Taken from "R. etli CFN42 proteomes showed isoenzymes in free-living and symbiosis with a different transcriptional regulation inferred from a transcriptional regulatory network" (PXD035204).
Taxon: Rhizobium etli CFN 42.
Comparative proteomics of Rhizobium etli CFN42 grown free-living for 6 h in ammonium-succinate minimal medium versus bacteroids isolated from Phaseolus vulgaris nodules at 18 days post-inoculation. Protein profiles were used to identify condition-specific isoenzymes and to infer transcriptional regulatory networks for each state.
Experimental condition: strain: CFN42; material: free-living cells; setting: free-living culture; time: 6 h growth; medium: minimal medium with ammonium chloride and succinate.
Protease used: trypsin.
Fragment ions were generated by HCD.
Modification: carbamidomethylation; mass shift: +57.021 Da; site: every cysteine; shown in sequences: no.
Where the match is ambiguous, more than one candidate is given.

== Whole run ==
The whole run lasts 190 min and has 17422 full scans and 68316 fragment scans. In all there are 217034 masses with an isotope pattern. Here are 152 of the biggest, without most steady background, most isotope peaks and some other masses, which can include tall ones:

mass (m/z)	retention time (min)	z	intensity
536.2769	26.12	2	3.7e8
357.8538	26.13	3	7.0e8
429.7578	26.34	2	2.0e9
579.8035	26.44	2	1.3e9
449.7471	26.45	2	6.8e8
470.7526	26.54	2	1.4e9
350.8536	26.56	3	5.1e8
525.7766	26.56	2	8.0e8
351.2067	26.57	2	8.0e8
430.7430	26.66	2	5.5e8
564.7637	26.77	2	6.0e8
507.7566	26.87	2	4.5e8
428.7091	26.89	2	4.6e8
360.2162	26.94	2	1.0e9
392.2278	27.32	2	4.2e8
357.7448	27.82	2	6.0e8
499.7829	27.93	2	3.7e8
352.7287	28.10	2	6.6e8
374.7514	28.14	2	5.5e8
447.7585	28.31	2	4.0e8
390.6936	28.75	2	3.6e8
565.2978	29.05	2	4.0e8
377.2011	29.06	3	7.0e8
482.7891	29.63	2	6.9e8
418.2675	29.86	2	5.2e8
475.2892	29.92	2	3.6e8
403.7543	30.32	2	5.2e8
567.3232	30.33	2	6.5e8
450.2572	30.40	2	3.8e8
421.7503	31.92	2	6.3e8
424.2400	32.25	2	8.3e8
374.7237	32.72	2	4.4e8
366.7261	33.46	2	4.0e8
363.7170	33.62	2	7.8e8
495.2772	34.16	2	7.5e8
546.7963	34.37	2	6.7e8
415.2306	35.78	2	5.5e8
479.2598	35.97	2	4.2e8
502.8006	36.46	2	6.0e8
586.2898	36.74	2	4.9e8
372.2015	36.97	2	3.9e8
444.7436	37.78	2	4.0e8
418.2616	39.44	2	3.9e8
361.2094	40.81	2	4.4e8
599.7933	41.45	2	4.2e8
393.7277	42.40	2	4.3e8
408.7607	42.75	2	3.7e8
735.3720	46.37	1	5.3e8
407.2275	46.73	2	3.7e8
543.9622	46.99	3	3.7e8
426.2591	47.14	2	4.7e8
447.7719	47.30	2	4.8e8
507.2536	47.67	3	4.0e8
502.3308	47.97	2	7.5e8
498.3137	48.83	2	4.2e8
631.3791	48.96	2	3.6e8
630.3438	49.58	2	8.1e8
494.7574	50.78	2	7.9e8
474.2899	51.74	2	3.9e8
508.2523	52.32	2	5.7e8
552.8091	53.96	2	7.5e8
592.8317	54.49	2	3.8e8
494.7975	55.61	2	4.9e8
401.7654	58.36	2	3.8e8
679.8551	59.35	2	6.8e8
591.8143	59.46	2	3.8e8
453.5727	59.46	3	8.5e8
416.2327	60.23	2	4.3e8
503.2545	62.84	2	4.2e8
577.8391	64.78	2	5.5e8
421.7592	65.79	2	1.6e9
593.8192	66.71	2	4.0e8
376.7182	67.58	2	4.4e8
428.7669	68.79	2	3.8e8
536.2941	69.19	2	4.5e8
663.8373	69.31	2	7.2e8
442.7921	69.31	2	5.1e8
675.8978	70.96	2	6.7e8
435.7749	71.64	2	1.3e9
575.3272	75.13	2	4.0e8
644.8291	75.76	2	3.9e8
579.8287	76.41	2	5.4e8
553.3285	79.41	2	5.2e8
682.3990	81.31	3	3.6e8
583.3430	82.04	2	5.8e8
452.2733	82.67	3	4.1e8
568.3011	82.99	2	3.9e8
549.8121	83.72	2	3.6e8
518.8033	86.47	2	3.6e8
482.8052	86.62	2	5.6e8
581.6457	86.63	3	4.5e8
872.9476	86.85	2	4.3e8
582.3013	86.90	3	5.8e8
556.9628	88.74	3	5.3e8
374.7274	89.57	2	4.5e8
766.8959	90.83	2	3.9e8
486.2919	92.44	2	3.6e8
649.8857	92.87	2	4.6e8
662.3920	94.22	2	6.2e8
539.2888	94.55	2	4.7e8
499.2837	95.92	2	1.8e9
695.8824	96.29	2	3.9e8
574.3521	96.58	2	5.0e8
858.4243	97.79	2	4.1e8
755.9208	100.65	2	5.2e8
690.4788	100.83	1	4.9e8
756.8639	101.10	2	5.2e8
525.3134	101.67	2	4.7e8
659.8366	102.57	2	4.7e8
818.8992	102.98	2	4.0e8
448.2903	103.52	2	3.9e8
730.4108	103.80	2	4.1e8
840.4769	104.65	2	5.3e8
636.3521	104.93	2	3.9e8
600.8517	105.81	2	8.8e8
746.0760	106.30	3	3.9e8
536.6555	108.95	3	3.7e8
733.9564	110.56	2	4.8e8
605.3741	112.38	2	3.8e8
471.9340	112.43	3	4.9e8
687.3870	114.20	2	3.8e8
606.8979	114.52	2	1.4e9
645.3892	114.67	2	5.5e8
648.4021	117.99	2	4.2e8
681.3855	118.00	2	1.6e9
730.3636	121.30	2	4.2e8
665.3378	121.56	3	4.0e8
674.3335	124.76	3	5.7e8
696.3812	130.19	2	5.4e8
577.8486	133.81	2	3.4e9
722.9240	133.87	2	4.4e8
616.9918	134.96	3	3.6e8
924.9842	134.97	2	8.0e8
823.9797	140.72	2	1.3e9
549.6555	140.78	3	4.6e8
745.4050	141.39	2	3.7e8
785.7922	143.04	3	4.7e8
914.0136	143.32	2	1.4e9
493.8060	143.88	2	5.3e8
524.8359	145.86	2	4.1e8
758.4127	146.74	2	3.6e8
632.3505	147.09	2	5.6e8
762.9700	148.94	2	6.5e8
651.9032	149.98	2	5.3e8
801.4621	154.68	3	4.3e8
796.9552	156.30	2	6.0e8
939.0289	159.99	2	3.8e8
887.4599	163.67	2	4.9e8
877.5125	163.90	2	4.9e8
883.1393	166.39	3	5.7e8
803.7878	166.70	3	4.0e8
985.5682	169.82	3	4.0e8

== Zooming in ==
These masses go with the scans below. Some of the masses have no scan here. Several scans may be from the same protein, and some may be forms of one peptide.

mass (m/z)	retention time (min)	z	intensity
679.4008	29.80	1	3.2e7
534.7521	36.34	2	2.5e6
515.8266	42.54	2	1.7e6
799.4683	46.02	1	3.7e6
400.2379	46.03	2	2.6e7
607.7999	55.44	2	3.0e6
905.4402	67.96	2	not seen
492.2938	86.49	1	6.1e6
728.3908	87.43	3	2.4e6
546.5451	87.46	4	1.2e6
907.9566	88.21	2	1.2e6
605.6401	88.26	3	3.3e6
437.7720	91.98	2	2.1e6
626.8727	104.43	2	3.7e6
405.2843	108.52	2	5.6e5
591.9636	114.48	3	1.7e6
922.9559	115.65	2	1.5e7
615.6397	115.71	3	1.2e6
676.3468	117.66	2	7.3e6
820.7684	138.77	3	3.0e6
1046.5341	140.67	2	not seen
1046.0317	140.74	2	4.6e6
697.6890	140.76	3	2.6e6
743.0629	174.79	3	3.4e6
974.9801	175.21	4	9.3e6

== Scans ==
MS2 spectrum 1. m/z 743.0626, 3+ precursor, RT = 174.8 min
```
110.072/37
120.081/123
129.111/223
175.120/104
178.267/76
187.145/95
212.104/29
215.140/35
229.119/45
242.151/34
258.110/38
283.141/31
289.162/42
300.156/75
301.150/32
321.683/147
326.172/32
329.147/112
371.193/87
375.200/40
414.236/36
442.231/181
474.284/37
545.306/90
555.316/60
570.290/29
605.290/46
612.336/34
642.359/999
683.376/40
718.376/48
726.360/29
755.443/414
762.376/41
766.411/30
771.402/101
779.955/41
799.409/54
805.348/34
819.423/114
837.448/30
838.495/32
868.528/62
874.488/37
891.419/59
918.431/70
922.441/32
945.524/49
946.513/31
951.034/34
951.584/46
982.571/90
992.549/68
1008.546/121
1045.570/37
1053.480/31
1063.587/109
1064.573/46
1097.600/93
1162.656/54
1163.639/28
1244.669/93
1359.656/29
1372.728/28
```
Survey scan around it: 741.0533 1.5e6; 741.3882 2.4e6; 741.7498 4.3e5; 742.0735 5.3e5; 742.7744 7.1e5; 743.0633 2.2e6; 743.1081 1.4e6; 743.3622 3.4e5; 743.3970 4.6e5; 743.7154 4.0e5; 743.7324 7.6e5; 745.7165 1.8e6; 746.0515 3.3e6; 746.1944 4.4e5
Fragment ions:
  120.081 imm. F
  175.120 y1
  229.119 int(ID)
  242.151 int(AIG)
  283.141 int(TAQ-18)
  300.156 int(AID)
  301.150 int(TAQ)
  321.683 y6^2
  371.193 b4
  375.200 y3
  414.236 a5
  442.231 b5
  545.306 y5
  555.316 b6
  612.336 b7
  642.359 y6
  683.376 b8
  755.443 y7
  766.411 b9-18
  837.448 b10-18
  868.528 y8
  982.571 y9
  1097.600 y10
  1244.669 y11
  1359.656 b14
  1372.728 y12
Match: AAIDAIGATAQFDNILPGLAER [almost certain, 99%]

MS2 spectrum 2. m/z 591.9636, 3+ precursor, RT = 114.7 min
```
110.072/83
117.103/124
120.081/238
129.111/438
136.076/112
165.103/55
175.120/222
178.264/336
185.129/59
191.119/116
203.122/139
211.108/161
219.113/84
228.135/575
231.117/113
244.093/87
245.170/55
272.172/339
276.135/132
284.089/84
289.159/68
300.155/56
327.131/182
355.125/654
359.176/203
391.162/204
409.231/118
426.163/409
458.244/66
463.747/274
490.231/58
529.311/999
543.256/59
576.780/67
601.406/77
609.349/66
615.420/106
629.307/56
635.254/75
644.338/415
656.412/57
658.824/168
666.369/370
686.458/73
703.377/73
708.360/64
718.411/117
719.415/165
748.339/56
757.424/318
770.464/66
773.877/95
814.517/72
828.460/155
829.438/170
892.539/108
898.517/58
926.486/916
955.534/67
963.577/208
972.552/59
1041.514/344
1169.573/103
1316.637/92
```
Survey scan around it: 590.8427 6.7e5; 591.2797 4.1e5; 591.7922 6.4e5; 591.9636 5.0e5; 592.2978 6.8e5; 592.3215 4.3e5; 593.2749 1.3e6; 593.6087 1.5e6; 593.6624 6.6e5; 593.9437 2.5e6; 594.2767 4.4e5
Fragment ions:
  110.072 imm. H
  120.081 imm. F
  136.076 imm. Y
  175.120 y1
  203.122 int(MV-28)
  211.108 b2-17
  228.135 b2
  231.117 int(MV)
  244.093 int(QD)
  272.172 y2
  276.135 int(FQ)
  359.176 b3
  391.162 int(FQD)
  409.231 y3
  458.244 b4
  463.747 y8^2
  490.231 int(VFQD)
  576.780 y10-17^2
  609.349 y5
  658.824 y11^2
  666.369 y6
  708.360 y12^2
  773.877 y13^2
  829.438 y7
  926.486 y8
  1041.514 y9
  1169.573 y10
  1316.637 y11
Match: VQMVFQDPYGSLHPR [almost certain, 99%]

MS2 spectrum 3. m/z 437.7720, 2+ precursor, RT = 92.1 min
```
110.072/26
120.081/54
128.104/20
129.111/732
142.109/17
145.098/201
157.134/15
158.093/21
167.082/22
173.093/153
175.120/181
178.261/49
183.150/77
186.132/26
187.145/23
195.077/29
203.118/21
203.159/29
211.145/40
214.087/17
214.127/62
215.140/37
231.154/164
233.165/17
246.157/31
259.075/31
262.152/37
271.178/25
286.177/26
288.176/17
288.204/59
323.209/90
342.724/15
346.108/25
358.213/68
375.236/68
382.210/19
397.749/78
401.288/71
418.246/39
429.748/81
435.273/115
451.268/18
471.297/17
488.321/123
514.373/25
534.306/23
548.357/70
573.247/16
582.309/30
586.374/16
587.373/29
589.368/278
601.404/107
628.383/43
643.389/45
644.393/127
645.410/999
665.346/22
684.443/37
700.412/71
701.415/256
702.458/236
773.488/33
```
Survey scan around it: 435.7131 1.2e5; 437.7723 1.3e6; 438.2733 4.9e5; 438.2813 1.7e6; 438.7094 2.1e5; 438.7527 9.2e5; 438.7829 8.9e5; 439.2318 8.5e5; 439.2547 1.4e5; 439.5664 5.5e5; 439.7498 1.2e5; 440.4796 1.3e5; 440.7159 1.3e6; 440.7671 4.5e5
Fragment ions:
  145.098 a2
  158.093 y1-17
  173.093 b2
  175.120 y1
  262.152 y2
  286.177 b3
  342.724 y6-18^2
  358.213 y3-17
  375.236 y3
  471.297 y4-17
  488.321 y4
  589.368 y5
  684.443 y6-18
  702.458 y6
  773.488 y7
Match: TALTLLSR [almost certain, 99%]

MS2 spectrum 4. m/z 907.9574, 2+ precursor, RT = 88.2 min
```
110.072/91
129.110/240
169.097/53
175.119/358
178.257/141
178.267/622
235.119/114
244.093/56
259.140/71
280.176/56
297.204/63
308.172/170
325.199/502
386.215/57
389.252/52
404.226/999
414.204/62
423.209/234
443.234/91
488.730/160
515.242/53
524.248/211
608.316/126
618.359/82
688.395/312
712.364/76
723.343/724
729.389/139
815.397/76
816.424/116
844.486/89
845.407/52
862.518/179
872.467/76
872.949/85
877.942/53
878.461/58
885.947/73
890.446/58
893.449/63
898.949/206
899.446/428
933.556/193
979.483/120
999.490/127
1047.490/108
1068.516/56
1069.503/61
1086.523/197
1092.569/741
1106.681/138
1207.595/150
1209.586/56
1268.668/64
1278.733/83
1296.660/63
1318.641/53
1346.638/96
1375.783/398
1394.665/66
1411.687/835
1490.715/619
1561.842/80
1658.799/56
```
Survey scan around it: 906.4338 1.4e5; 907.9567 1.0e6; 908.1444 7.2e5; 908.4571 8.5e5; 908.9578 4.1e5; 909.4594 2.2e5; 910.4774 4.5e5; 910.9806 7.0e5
Fragment ions:
  169.097 b2
  175.119 y1
  244.093 int(DQ)
  259.140 y2-17
  297.204 a3
  308.172 b3-17
  325.199 b3
  386.215 y3-18
  404.226 y3
  608.316 b6
  712.364 y6-17
  723.343 b7
  729.389 y6
  815.397 y14-17^2
  816.424 y7
  898.949 parent-18^2
  899.446 parent-17^2
  979.483 y8
  999.490 b9
  1068.516 b10-18
  1069.503 b10-17
  1086.523 b10
  1092.569 y9
  1207.595 y10
  1268.668 a12
  1296.660 b12
  1394.665 b13-17
  1411.687 b13
  1490.715 y13
Match: PARPGEDLYSPLDQTR [almost certain, 99%]

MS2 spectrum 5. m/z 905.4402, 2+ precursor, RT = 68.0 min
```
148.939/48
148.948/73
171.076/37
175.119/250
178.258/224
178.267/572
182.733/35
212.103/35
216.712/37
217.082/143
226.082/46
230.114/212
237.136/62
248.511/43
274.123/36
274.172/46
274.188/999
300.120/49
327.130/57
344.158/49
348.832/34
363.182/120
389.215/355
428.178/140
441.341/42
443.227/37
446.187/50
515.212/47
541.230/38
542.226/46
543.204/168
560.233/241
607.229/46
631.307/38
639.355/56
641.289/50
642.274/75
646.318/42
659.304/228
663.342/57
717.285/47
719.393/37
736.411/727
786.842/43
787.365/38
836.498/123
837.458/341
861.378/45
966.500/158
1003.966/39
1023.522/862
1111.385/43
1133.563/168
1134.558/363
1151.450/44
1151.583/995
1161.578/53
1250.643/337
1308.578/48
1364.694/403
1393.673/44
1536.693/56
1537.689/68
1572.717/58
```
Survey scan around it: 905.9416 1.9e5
Fragment ions:
  175.119 y1
  212.103 int(TQ-18)
  217.082 b2
  230.114 int(TQ)
  274.188 y2
  300.120 b3-18
  344.158 int(TQN)
  389.215 y3
  428.178 b4-18
  443.227 int(TQNV)
  446.187 b4
  542.226 b5-18
  543.204 b5-17
  560.233 b5
  631.307 a6
  639.355 y5
  641.289 b6-18
  642.274 b6-17
  659.304 b6
  736.411 y6
  787.365 b7
  837.458 y7
  966.500 y8
  1023.522 y9
  1133.563 y10-18
  1134.558 y10-17
  1151.583 y10
  1250.643 y11
  1308.578 b12
  1364.694 y12
  1536.693 b14
  1537.689 b14+i
Match: TDTQNVQGETPHIDVR [almost certain, 99%]

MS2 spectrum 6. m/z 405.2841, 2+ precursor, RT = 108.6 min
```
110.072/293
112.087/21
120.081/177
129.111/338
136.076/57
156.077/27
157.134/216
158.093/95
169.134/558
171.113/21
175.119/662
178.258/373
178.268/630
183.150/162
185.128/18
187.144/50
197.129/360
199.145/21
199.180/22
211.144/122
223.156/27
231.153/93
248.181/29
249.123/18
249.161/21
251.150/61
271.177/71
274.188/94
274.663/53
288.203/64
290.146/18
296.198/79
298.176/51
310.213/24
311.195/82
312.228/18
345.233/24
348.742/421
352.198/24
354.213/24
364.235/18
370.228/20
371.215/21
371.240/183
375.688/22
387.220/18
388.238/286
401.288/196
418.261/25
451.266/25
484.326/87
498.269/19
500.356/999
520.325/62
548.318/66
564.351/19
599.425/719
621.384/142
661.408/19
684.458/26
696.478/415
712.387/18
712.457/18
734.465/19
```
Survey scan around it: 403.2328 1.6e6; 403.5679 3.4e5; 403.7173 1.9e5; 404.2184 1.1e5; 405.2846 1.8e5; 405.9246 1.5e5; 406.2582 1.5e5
Fragment ions:
  112.087 imm. R-17
  158.093 y1-17
  169.134 int(PV-28)
  175.119 y1
  183.150 a2
  197.129 int(PV)
  199.145 int(VV)
  211.144 b2
  271.177 y2-17
  288.203 y2
  296.198 int(PVV)
  310.213 b3
  312.228 int(VVI)
  348.742 y6^2
  401.288 y3
  500.356 y4
  599.425 y5
  696.478 y6
Match: LPVVILR [almost certain, 99%]
Further peaks fit a co-eluting peptide: AIPVTIHIPVR (3+, m/z 405.92): b2 185.128, y2 274.188, y3 371.240, y4 484.326, y5 621.384, y6 734.465

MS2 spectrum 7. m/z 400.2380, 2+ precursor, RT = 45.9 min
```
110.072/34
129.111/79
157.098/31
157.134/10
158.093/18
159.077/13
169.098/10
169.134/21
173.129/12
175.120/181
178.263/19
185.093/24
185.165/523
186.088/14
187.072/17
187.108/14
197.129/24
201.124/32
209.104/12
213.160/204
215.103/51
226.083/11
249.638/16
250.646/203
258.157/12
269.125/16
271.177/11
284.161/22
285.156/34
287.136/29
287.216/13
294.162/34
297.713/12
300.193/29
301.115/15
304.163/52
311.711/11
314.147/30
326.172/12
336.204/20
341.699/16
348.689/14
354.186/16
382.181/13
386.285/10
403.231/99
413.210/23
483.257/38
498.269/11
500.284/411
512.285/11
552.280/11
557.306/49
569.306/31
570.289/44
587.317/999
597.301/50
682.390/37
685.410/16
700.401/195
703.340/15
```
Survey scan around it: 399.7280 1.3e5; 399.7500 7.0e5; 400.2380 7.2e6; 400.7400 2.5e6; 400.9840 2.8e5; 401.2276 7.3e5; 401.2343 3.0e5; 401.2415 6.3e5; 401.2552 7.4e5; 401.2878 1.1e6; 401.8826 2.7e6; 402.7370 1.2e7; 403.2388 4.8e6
Fragment ions:
  157.098 int(SP-28)
  158.093 y1-17
  169.134 int(PV-28)
  173.129 int(LS-28)
  175.120 y1
  185.093 int(SP)
  185.165 a2
  197.129 int(PV)
  201.124 int(LS)
  213.160 b2
  250.646 y4^2
  284.161 int(SPV)
  285.156 y5-18^2
  287.136 y2-17
  294.162 y5^2
  300.193 b3
  304.163 y2
  326.172 int(PVE)
  341.699 y6-18^2
  403.231 y3
  483.257 y4-17
  500.284 y4
  569.306 y5-18
  570.289 y5-17
  587.317 y5
  682.390 y6-18
  700.401 y6
Match: VLSPVER [almost certain, 99%]

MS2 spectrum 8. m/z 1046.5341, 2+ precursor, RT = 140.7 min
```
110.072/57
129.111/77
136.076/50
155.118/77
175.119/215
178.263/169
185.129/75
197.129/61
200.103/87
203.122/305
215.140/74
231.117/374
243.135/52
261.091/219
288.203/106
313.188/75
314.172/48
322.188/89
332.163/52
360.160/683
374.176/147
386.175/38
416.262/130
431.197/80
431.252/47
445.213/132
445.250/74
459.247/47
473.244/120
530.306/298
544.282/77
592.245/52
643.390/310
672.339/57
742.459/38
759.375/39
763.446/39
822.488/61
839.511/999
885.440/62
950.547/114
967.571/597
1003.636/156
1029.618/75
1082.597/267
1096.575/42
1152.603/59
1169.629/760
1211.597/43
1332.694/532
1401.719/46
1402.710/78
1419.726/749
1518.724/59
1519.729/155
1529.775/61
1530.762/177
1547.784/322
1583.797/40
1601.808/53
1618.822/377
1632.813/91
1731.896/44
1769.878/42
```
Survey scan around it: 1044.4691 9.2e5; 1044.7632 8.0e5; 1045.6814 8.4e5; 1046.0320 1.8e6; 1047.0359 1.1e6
Fragment ions:
  136.076 imm. Y
  175.119 y1
  185.129 int(IA)
  197.129 int(PV)
  200.103 int(AQ)
  203.122 a2
  215.140 int(EI-28)
  231.117 b2
  243.135 int(EI)
  261.091 int(ME)
  288.203 y2
  313.188 int(IAQ)
  314.172 int(EIA)
  332.163 a3
  360.160 b3
  374.176 int(MEI)
  416.262 y3
  445.213 int(MEIA)
  445.250 a4
  473.244 b4
  530.306 y4
  544.282 b5
  643.390 y5
  672.339 b6
  742.459 y6
  759.375 b7
  822.488 y7-17
  839.511 y7
  950.547 y8-17
  967.571 y8
  1082.597 y9
  1152.603 y10-17
  1169.629 y10
  1332.694 y11
  1401.719 y12-18
  1402.710 y12-17
  1419.726 y12
  1529.775 y13-18
  1530.762 y13-17
  1547.784 y13
  1601.808 y14-17
  1618.822 y14
  1731.896 y15
Match: VMEIAQSYSDQPVLNQLR via the M+1 peak [almost certain, 99%]

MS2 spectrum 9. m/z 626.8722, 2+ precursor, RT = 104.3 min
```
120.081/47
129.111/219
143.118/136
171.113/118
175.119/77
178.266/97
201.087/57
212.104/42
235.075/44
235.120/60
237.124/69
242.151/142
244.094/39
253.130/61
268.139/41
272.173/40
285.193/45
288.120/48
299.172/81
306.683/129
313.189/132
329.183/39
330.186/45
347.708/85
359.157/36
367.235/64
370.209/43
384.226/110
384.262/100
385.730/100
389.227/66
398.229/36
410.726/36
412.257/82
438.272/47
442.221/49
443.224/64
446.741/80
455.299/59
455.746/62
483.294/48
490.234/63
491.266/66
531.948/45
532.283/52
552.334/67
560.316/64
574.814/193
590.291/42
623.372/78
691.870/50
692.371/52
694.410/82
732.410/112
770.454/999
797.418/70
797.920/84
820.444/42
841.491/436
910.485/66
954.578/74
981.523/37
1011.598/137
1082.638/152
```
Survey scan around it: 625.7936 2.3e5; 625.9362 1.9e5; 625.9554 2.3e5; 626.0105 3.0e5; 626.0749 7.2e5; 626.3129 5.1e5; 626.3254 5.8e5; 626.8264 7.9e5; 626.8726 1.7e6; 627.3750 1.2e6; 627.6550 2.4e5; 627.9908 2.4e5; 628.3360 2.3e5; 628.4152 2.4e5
Fragment ions:
  143.118 a2
  171.113 b2
  175.119 y1
  242.151 b3
  299.172 b4
  313.189 int(AGLA)
  384.262 a5
  385.730 y8^2
  412.257 b5
  455.299 a6
  483.294 b6
  560.316 y6
  770.454 y8
  841.491 y9
  954.578 y10
  1011.598 y11
  1082.638 y12
Match: AVAGLAPISGGAIR [almost certain, 99%]

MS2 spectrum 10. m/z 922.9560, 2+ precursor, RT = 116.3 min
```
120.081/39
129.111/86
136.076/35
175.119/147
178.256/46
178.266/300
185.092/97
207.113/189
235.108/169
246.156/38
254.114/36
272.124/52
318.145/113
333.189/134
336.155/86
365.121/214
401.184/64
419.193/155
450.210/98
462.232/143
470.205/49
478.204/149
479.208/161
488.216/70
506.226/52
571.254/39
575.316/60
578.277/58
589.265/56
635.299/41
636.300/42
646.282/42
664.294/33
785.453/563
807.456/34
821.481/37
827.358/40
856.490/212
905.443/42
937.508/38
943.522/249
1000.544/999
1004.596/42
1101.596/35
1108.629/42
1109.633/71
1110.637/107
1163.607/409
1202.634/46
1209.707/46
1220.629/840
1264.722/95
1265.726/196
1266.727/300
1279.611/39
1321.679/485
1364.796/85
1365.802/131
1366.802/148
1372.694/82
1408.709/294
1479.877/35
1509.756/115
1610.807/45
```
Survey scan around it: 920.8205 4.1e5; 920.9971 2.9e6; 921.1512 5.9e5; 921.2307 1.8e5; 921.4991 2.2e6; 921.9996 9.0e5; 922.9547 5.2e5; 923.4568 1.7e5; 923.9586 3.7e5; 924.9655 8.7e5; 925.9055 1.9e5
Fragment ions:
  120.081 imm. F
  136.076 imm. Y
  175.119 y1
  207.113 a2
  235.108 b2
  246.156 y2
  318.145 b3-18
  333.189 y3
  336.155 b3
  419.193 b4-18
  462.232 y4
  506.226 b5-18
  575.316 y5
  664.294 b7-18
  785.453 y7
  827.358 b8-18
  856.490 y8
  943.522 y9
  1000.544 y10
  1163.607 y11
  1220.629 y12
  1321.679 y13
  1408.709 y14
  1509.756 y15
  1610.807 y16
Match: SFTTSTGYGSAPLIESAR [almost certain, 99%]

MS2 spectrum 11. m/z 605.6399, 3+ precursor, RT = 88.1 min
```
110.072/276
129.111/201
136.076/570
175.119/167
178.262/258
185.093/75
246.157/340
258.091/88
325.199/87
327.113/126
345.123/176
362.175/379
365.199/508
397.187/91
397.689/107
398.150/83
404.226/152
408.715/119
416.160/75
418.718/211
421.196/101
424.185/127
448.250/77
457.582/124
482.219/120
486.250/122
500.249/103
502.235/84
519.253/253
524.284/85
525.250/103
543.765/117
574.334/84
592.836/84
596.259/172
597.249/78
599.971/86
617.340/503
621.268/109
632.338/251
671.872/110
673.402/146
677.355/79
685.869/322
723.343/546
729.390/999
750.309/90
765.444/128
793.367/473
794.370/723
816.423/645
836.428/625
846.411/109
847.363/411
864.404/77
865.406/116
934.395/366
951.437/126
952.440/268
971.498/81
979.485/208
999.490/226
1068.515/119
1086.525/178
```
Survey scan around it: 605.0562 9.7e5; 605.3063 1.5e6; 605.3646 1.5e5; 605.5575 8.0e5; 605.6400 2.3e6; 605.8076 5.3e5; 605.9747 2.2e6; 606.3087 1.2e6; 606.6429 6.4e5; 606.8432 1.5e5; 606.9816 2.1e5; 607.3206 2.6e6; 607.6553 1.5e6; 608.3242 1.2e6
Same neutral mass as scan 4, in a different charge state and at about the same time. Recurring here: scan 4's b7, b9, b10, y1, y3, y6, y7 and y8.
Fragment ions:
  136.076 imm. Y
  175.119 y1
  185.093 int(SP)
  325.199 b3
  362.175 b7^2
  365.199 y6^2
  404.226 y3
  408.715 y7^2
  418.718 b8^2
  500.249 b9^2
  519.253 y4
  543.765 b10^2
  599.971 parent-17^3
  632.338 y5
  723.343 b7
  729.390 y6
  816.423 y7
  836.428 b8
  971.498 a9
  979.485 y8
  999.490 b9
  1068.515 b10-18
  1086.525 b10
Match: PARPGEDLYSPLDQTR [almost certain, 99%]

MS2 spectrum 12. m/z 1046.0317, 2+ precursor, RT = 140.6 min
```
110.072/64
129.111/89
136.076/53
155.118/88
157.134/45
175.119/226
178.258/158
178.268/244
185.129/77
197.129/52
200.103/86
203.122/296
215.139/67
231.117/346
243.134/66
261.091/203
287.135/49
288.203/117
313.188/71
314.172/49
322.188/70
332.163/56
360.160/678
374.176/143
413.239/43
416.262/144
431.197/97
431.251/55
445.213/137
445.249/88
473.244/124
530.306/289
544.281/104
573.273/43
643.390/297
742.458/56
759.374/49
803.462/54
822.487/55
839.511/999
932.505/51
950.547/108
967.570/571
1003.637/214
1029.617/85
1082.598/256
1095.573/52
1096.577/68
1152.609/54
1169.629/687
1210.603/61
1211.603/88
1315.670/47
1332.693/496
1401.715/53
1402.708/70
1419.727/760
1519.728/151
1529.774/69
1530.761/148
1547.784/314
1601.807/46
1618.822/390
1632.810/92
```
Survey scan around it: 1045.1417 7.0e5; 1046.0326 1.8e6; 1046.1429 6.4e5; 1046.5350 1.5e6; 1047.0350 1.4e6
Fragment ions:
  136.076 imm. Y
  175.119 y1
  197.129 int(PV)
  200.103 int(AQ)
  203.122 a2
  215.139 int(EI-28)
  231.117 b2
  243.134 int(EI)
  261.091 int(ME)
  287.135 int(AQS)
  288.203 y2
  314.172 int(EIA)
  332.163 a3
  360.160 b3
  374.176 int(MEI)
  416.262 y3
  445.213 int(MEIA)
  445.249 a4
  473.244 b4
  530.306 y4
  544.281 b5
  643.390 y5
  742.458 y6
  759.374 b7
  822.487 y7-17
  839.511 y7
  950.547 y8-17
  967.570 y8
  1082.598 y9
  1152.609 y10-17
  1169.629 y10
  1315.670 y11-17
  1332.693 y11
  1401.715 y12-18
  1402.708 y12-17
  1419.727 y12
  1529.774 y13-18
  1530.761 y13-17
  1547.784 y13
  1601.807 y14-17
  1618.822 y14
Match: VMEIAQSYSDQPVLNQLR [almost certain, 99%]
Further peaks fit a co-eluting peptide: LAAGFDVNHSETSSNDNYDYEETSVVLR (3+, m/z 1044.81): b2 185.129, b4 313.188, y7 803.462, y8 932.505, y9 1095.573, y10 1210.603

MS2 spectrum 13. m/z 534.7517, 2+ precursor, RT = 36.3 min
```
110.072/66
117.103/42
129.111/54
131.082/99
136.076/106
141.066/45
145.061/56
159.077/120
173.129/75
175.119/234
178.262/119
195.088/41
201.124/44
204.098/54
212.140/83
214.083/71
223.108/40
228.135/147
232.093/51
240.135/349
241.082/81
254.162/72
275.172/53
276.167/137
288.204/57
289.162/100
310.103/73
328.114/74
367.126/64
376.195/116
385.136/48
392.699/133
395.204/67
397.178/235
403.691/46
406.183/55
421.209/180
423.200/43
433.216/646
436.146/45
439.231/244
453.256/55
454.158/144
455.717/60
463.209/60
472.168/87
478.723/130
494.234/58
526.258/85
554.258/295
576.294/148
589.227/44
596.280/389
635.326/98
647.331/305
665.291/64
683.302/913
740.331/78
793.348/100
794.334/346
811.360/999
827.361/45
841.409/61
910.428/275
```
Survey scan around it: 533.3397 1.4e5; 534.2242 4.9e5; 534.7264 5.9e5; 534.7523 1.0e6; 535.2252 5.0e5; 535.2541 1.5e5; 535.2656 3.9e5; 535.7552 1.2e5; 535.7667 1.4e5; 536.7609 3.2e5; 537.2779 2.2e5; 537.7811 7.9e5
Fragment ions:
  131.082 a2
  136.076 imm. Y
  141.066 b2-18
  159.077 b2
  173.129 int(TV-28)
  175.119 y1
  201.124 int(TV)
  228.135 int(VQ)
  240.135 b3-18
  276.167 y2
  397.178 y6-18^2
  406.183 y6^2
  439.231 y3
  455.717 y7^2
  554.258 y4
  665.291 y5-18
  683.302 y5
  794.334 y6-17
  811.360 y6
  910.428 y7
Match: GTVQEDYTR [almost certain, 99%]

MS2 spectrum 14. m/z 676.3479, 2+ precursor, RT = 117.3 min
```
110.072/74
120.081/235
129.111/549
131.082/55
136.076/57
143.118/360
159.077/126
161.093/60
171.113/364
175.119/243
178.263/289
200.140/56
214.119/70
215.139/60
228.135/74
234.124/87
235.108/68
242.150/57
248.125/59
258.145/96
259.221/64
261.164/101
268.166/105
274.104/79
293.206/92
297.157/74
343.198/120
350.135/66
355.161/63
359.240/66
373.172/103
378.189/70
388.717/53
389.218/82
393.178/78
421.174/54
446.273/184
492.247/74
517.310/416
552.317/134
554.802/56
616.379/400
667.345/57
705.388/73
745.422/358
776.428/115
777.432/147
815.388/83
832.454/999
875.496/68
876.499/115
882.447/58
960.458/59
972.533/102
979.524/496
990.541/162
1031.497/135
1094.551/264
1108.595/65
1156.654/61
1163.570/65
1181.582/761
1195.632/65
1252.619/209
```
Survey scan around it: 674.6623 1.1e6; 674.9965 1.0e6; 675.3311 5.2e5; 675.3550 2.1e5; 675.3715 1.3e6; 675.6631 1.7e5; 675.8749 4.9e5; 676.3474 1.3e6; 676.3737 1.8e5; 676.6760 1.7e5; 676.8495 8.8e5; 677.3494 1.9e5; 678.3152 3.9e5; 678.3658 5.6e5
Fragment ions:
  120.081 imm. F
  131.082 int(AS-28)
  143.118 a2
  159.077 int(AS)
  171.113 b2
  175.119 y1
  235.108 int(FS)
  258.145 b3
  274.104 int(ASD)
  343.198 int(ASAI)
  350.135 int(SDF)
  355.161 b4-18
  359.240 y3
  373.172 b4
  421.174 int(ASDF)
  446.273 y4
  517.310 y5
  616.379 y6
  667.345 parent-18^2
  745.422 y7
  832.454 y8
  979.524 y9
  1094.551 y10
  1163.570 y11-18
  1181.582 y11
  1252.619 y12
Match: VASDFSEVASAIR [almost certain, 99%]

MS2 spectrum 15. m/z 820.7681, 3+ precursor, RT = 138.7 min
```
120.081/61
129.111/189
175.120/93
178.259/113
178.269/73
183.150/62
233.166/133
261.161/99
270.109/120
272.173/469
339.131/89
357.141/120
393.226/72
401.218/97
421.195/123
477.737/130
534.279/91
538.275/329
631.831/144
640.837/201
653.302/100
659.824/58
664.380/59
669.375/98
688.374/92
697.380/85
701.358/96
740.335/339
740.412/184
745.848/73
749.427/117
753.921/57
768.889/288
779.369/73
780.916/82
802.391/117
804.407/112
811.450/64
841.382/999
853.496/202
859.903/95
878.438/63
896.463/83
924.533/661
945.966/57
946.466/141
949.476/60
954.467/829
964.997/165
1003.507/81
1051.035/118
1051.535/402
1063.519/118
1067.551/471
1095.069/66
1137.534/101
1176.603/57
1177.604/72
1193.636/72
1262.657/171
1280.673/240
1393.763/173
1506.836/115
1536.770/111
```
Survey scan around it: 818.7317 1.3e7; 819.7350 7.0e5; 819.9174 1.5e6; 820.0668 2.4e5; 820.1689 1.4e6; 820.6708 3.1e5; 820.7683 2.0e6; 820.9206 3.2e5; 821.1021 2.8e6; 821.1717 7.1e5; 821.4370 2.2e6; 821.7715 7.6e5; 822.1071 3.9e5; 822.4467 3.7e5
Fragment ions:
  120.081 imm. F
  175.120 y1
  233.166 a2
  261.161 b2
  270.109 int(PGD)
  272.173 y2
  357.141 int(PGDS)
  393.226 int(HALA)
  401.218 y3
  421.195 y7^2
  477.737 y8^2
  534.279 y9^2
  538.275 y4
  631.831 b13-18^2
  640.837 b13^2
  653.302 y5
  669.375 b6
  688.374 b14-18^2
  697.380 b14^2
  740.335 y6
  740.412 b7
  753.921 b15^2
  768.889 y14^2
  804.407 y15^2
  841.382 y7
  853.496 b8
  896.463 y17^2
  924.533 b9
  954.467 y8
  964.997 y18^2
  1067.551 y9
  1095.069 b21^2
  1193.636 b12
  1262.657 b13-18
  1280.673 b13
  1393.763 b14
  1506.836 b15
  1536.770 y14
Match: IFGTLHALAPGDSLLITSDHEPR [almost certain, 99%]

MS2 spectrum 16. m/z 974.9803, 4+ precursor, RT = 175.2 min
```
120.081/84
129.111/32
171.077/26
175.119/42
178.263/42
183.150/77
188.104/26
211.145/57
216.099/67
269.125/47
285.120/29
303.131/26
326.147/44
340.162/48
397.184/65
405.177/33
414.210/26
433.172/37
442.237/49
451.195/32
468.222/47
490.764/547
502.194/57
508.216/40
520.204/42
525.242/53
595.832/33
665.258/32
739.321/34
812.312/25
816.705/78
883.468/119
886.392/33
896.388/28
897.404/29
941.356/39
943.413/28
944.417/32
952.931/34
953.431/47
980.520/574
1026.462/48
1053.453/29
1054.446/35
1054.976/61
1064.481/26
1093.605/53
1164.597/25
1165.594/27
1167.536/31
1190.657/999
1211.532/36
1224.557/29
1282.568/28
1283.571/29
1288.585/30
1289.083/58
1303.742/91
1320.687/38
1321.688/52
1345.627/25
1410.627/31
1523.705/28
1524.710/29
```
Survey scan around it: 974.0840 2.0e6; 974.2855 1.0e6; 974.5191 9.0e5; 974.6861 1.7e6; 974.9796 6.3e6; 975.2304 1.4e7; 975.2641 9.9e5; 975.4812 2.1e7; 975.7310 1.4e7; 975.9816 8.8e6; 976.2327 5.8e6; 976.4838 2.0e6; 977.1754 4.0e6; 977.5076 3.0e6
Fragment ions:
  120.081 imm. F
  175.119 y1
  183.150 int(LP-28)
  188.104 a2
  211.145 int(LP)
  216.099 b2
  269.125 int(PGN)
  285.120 b3-18
  303.131 b3
  326.147 int(GPGN)
  340.162 int(PGNA)
  433.172 b4-17
  442.237 y7^2
  468.222 int(PGNAQ)
  490.764 y8^2
  520.204 b5-17
  595.832 y10^2
  812.312 b7-17
  883.468 y7
  896.388 b16-18^2
  941.356 b8-17
  952.931 b17-18^2
  953.431 b17-17^2
  980.520 y8
  1026.462 b18-18^2
  1053.453 b9-18
  1054.446 b9-17
  1054.976 b19-18^2
  1093.605 y9
  1190.657 y10
  1224.557 b23-18^2
  1288.585 b24-18^2
  1289.083 b24-17^2
  1303.742 y11
  1345.627 b25-17^2
Match: QSSFSYEELIACAHGELFGPGNAQLPLPPMLMVHR [highly likely, 90%]

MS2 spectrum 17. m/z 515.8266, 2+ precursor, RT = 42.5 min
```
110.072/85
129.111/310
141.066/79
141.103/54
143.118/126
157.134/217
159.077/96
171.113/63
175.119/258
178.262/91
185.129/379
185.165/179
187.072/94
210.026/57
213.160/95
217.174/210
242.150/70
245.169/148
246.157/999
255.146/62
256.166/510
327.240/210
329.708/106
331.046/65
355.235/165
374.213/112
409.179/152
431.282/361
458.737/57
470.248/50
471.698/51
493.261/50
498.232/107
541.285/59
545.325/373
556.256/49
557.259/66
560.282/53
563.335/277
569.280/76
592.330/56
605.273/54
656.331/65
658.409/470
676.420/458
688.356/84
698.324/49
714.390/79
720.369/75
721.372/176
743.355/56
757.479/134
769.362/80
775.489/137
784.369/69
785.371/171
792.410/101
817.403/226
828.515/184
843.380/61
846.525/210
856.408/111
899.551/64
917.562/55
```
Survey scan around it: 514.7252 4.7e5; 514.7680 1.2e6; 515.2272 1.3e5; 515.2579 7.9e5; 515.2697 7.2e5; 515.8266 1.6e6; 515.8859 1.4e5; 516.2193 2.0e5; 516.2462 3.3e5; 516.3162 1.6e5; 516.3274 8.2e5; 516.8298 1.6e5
Fragment ions: no ion series assigned
Match: unidentified

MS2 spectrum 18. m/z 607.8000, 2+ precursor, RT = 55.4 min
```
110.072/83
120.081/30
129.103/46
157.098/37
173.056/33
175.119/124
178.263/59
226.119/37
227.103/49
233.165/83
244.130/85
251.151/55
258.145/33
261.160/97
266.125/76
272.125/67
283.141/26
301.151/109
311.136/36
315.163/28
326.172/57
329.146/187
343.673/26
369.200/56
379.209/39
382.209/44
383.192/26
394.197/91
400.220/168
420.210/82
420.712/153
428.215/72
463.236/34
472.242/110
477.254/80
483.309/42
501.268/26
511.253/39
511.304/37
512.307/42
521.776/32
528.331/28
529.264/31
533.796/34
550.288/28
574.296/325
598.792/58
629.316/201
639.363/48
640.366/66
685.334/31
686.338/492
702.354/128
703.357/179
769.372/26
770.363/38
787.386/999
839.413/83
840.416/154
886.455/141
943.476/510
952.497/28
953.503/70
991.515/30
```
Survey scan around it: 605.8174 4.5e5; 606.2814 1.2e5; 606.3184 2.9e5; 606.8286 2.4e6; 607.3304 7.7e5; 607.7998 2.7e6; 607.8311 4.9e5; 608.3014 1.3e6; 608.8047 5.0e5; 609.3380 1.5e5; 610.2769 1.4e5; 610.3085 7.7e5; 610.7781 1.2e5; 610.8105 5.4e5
Fragment ions:
  110.072 imm. H
  129.103 int(GV-28)
  157.098 int(GV)
  173.056 b2
  175.119 y1
  244.130 a3
  258.145 int(GVT)
  272.125 b3
  301.151 a4
  311.136 b4-18
  329.146 b4
  343.673 y6^2
  369.200 y3
  394.197 y7^2
  400.220 a5
  428.215 b5
  463.236 y9-18^2
  472.242 y9^2
  501.268 a6
  511.253 b6-18
  521.776 y10^2
  529.264 b6
  550.288 y11^2
  598.792 parent-18^2
  629.316 y5
  686.338 y6
  769.372 y7-18
  770.363 y7-17
  787.386 y7
  886.455 y8
  943.476 y9
Match: N[Deamidated]GVGVTGPYGHR [almost certain, 99%]

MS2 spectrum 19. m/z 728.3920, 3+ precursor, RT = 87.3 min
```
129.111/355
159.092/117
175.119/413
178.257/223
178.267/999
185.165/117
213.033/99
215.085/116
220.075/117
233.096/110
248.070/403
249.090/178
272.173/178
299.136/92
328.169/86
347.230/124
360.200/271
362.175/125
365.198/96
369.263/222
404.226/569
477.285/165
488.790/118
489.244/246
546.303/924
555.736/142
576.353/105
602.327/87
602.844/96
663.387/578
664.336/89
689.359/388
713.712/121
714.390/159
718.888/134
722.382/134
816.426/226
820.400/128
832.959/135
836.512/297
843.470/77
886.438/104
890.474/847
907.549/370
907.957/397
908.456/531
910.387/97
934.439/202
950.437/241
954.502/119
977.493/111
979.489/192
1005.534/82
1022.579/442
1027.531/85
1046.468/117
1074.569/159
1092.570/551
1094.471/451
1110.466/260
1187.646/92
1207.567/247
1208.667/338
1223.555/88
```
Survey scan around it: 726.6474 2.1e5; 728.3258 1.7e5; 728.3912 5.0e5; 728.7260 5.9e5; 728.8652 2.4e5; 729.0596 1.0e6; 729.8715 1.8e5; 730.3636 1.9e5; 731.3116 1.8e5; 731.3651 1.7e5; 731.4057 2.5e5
Relative to scan 4, the neutral mass is about 368.25 Da heavier. Shared peaks include scan 4's y1, y3, y7, y8 and y9.
Fragment ions:
  175.119 y1
  185.165 a2
  347.230 b6^2
  365.198 y6^2
  369.263 b3
  404.226 y3
  488.790 b9^2
  546.303 b10^2
  602.844 b11^2
  718.888 b13-18^2
  722.382 parent-18^3
  816.426 y7
  832.959 b15^2
  890.474 b16^2
  907.957 y16^2
  908.456 y16^2+i
  954.502 b17^2
  977.493 y17-17^2
  979.489 y8
  1074.569 b10-17
  1092.570 y9
  1187.646 b11-17
Match: IVRPARPGEDLYSPLDQTR [almost certain, 99%]

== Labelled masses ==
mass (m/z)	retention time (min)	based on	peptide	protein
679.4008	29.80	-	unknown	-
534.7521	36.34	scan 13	GTVQEDYTR	dppFch3
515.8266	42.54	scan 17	unknown	-
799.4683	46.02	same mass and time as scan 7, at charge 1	VLSPVER	Hypothetical conserved protein (Q2JYC7)
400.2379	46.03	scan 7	VLSPVER	Hypothetical conserved protein (Q2JYC7)
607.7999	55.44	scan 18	N[Deamidated]GVGVTGPYGHR	pilQ
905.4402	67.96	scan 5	TDTQNVQGETPHIDVR	Hypothetical conserved protein (Q2JYC7)
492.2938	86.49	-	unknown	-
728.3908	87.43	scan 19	IVRPARPGEDLYSPLDQTR	pilQ
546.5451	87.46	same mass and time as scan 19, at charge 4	IVRPARPGEDLYSPLDQTR	pilQ
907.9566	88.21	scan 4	PARPGEDLYSPLDQTR	pilQ
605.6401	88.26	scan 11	PARPGEDLYSPLDQTR	pilQ
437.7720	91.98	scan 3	TALTLLSR	Universal stress protein (Q2K9D6)
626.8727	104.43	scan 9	AVAGLAPISGGAIR	dppFch3
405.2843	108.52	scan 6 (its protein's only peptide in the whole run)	LPVVILR	UDP-glucose 4-epimerase protein (Q2K4I8) (rests on one peptide)
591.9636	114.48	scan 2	VQMVFQDPYGSLHPR	dppFch3
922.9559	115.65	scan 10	SFTTSTGYGSAPLIESAR	Universal stress protein (Q2K9D6)
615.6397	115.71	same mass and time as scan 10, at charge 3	SFTTSTGYGSAPLIESAR	Universal stress protein (Q2K9D6)
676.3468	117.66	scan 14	VASDFSEVASAIR	pilQ
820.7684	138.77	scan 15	IFGTLHALAPGDSLLITSDHEPR	Hypothetical conserved protein (Q2JYC7)
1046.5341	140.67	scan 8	VMEIAQSYSDQPVLNQLR via the M+1 peak	pilQ
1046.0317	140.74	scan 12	VMEIAQSYSDQPVLNQLR	pilQ
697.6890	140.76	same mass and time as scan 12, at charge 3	VMEIAQSYSDQPVLNQLR	pilQ
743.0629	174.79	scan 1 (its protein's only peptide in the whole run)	AAIDAIGATAQFDNILPGLAER	Hypothetical conserved protein (Q2K7M7) (rests on one peptide)
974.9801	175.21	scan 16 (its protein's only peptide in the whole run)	QSSFSYEELIACAHGELFGPGNAQLPLPPMLMVHR	fabA (rests on one peptide)

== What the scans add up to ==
- Scans 2, 9 and 13: 3 peptides of Glutathione import ATP-binding protein GsiA (dppFch3, Q2K346). These scans cover residues 49-62, 81-95 and 229-237 of its 249 residues.
- Scans 3 and 10: 2 peptides of Universal stress protein (RHE_CH01755, Q2K9D6). These scans cover residues 92-109 and 271-278 of its 278 residues.
- Scans 4, 8, 11, 12, 14, 18 and 19: 5 peptides of CpaC pilus assembly Q protein (pilQ, Q2K0U6). These scans cover residues 117-129, 161-178, 427-445 and 470-481 of its 495 residues.
- Scans 5, 7 and 15: 3 peptides of Hypothetical conserved protein (RHE_PF00520, Q2JYC7). These scans cover residues 2-24 and 28-50 of its 94 residues.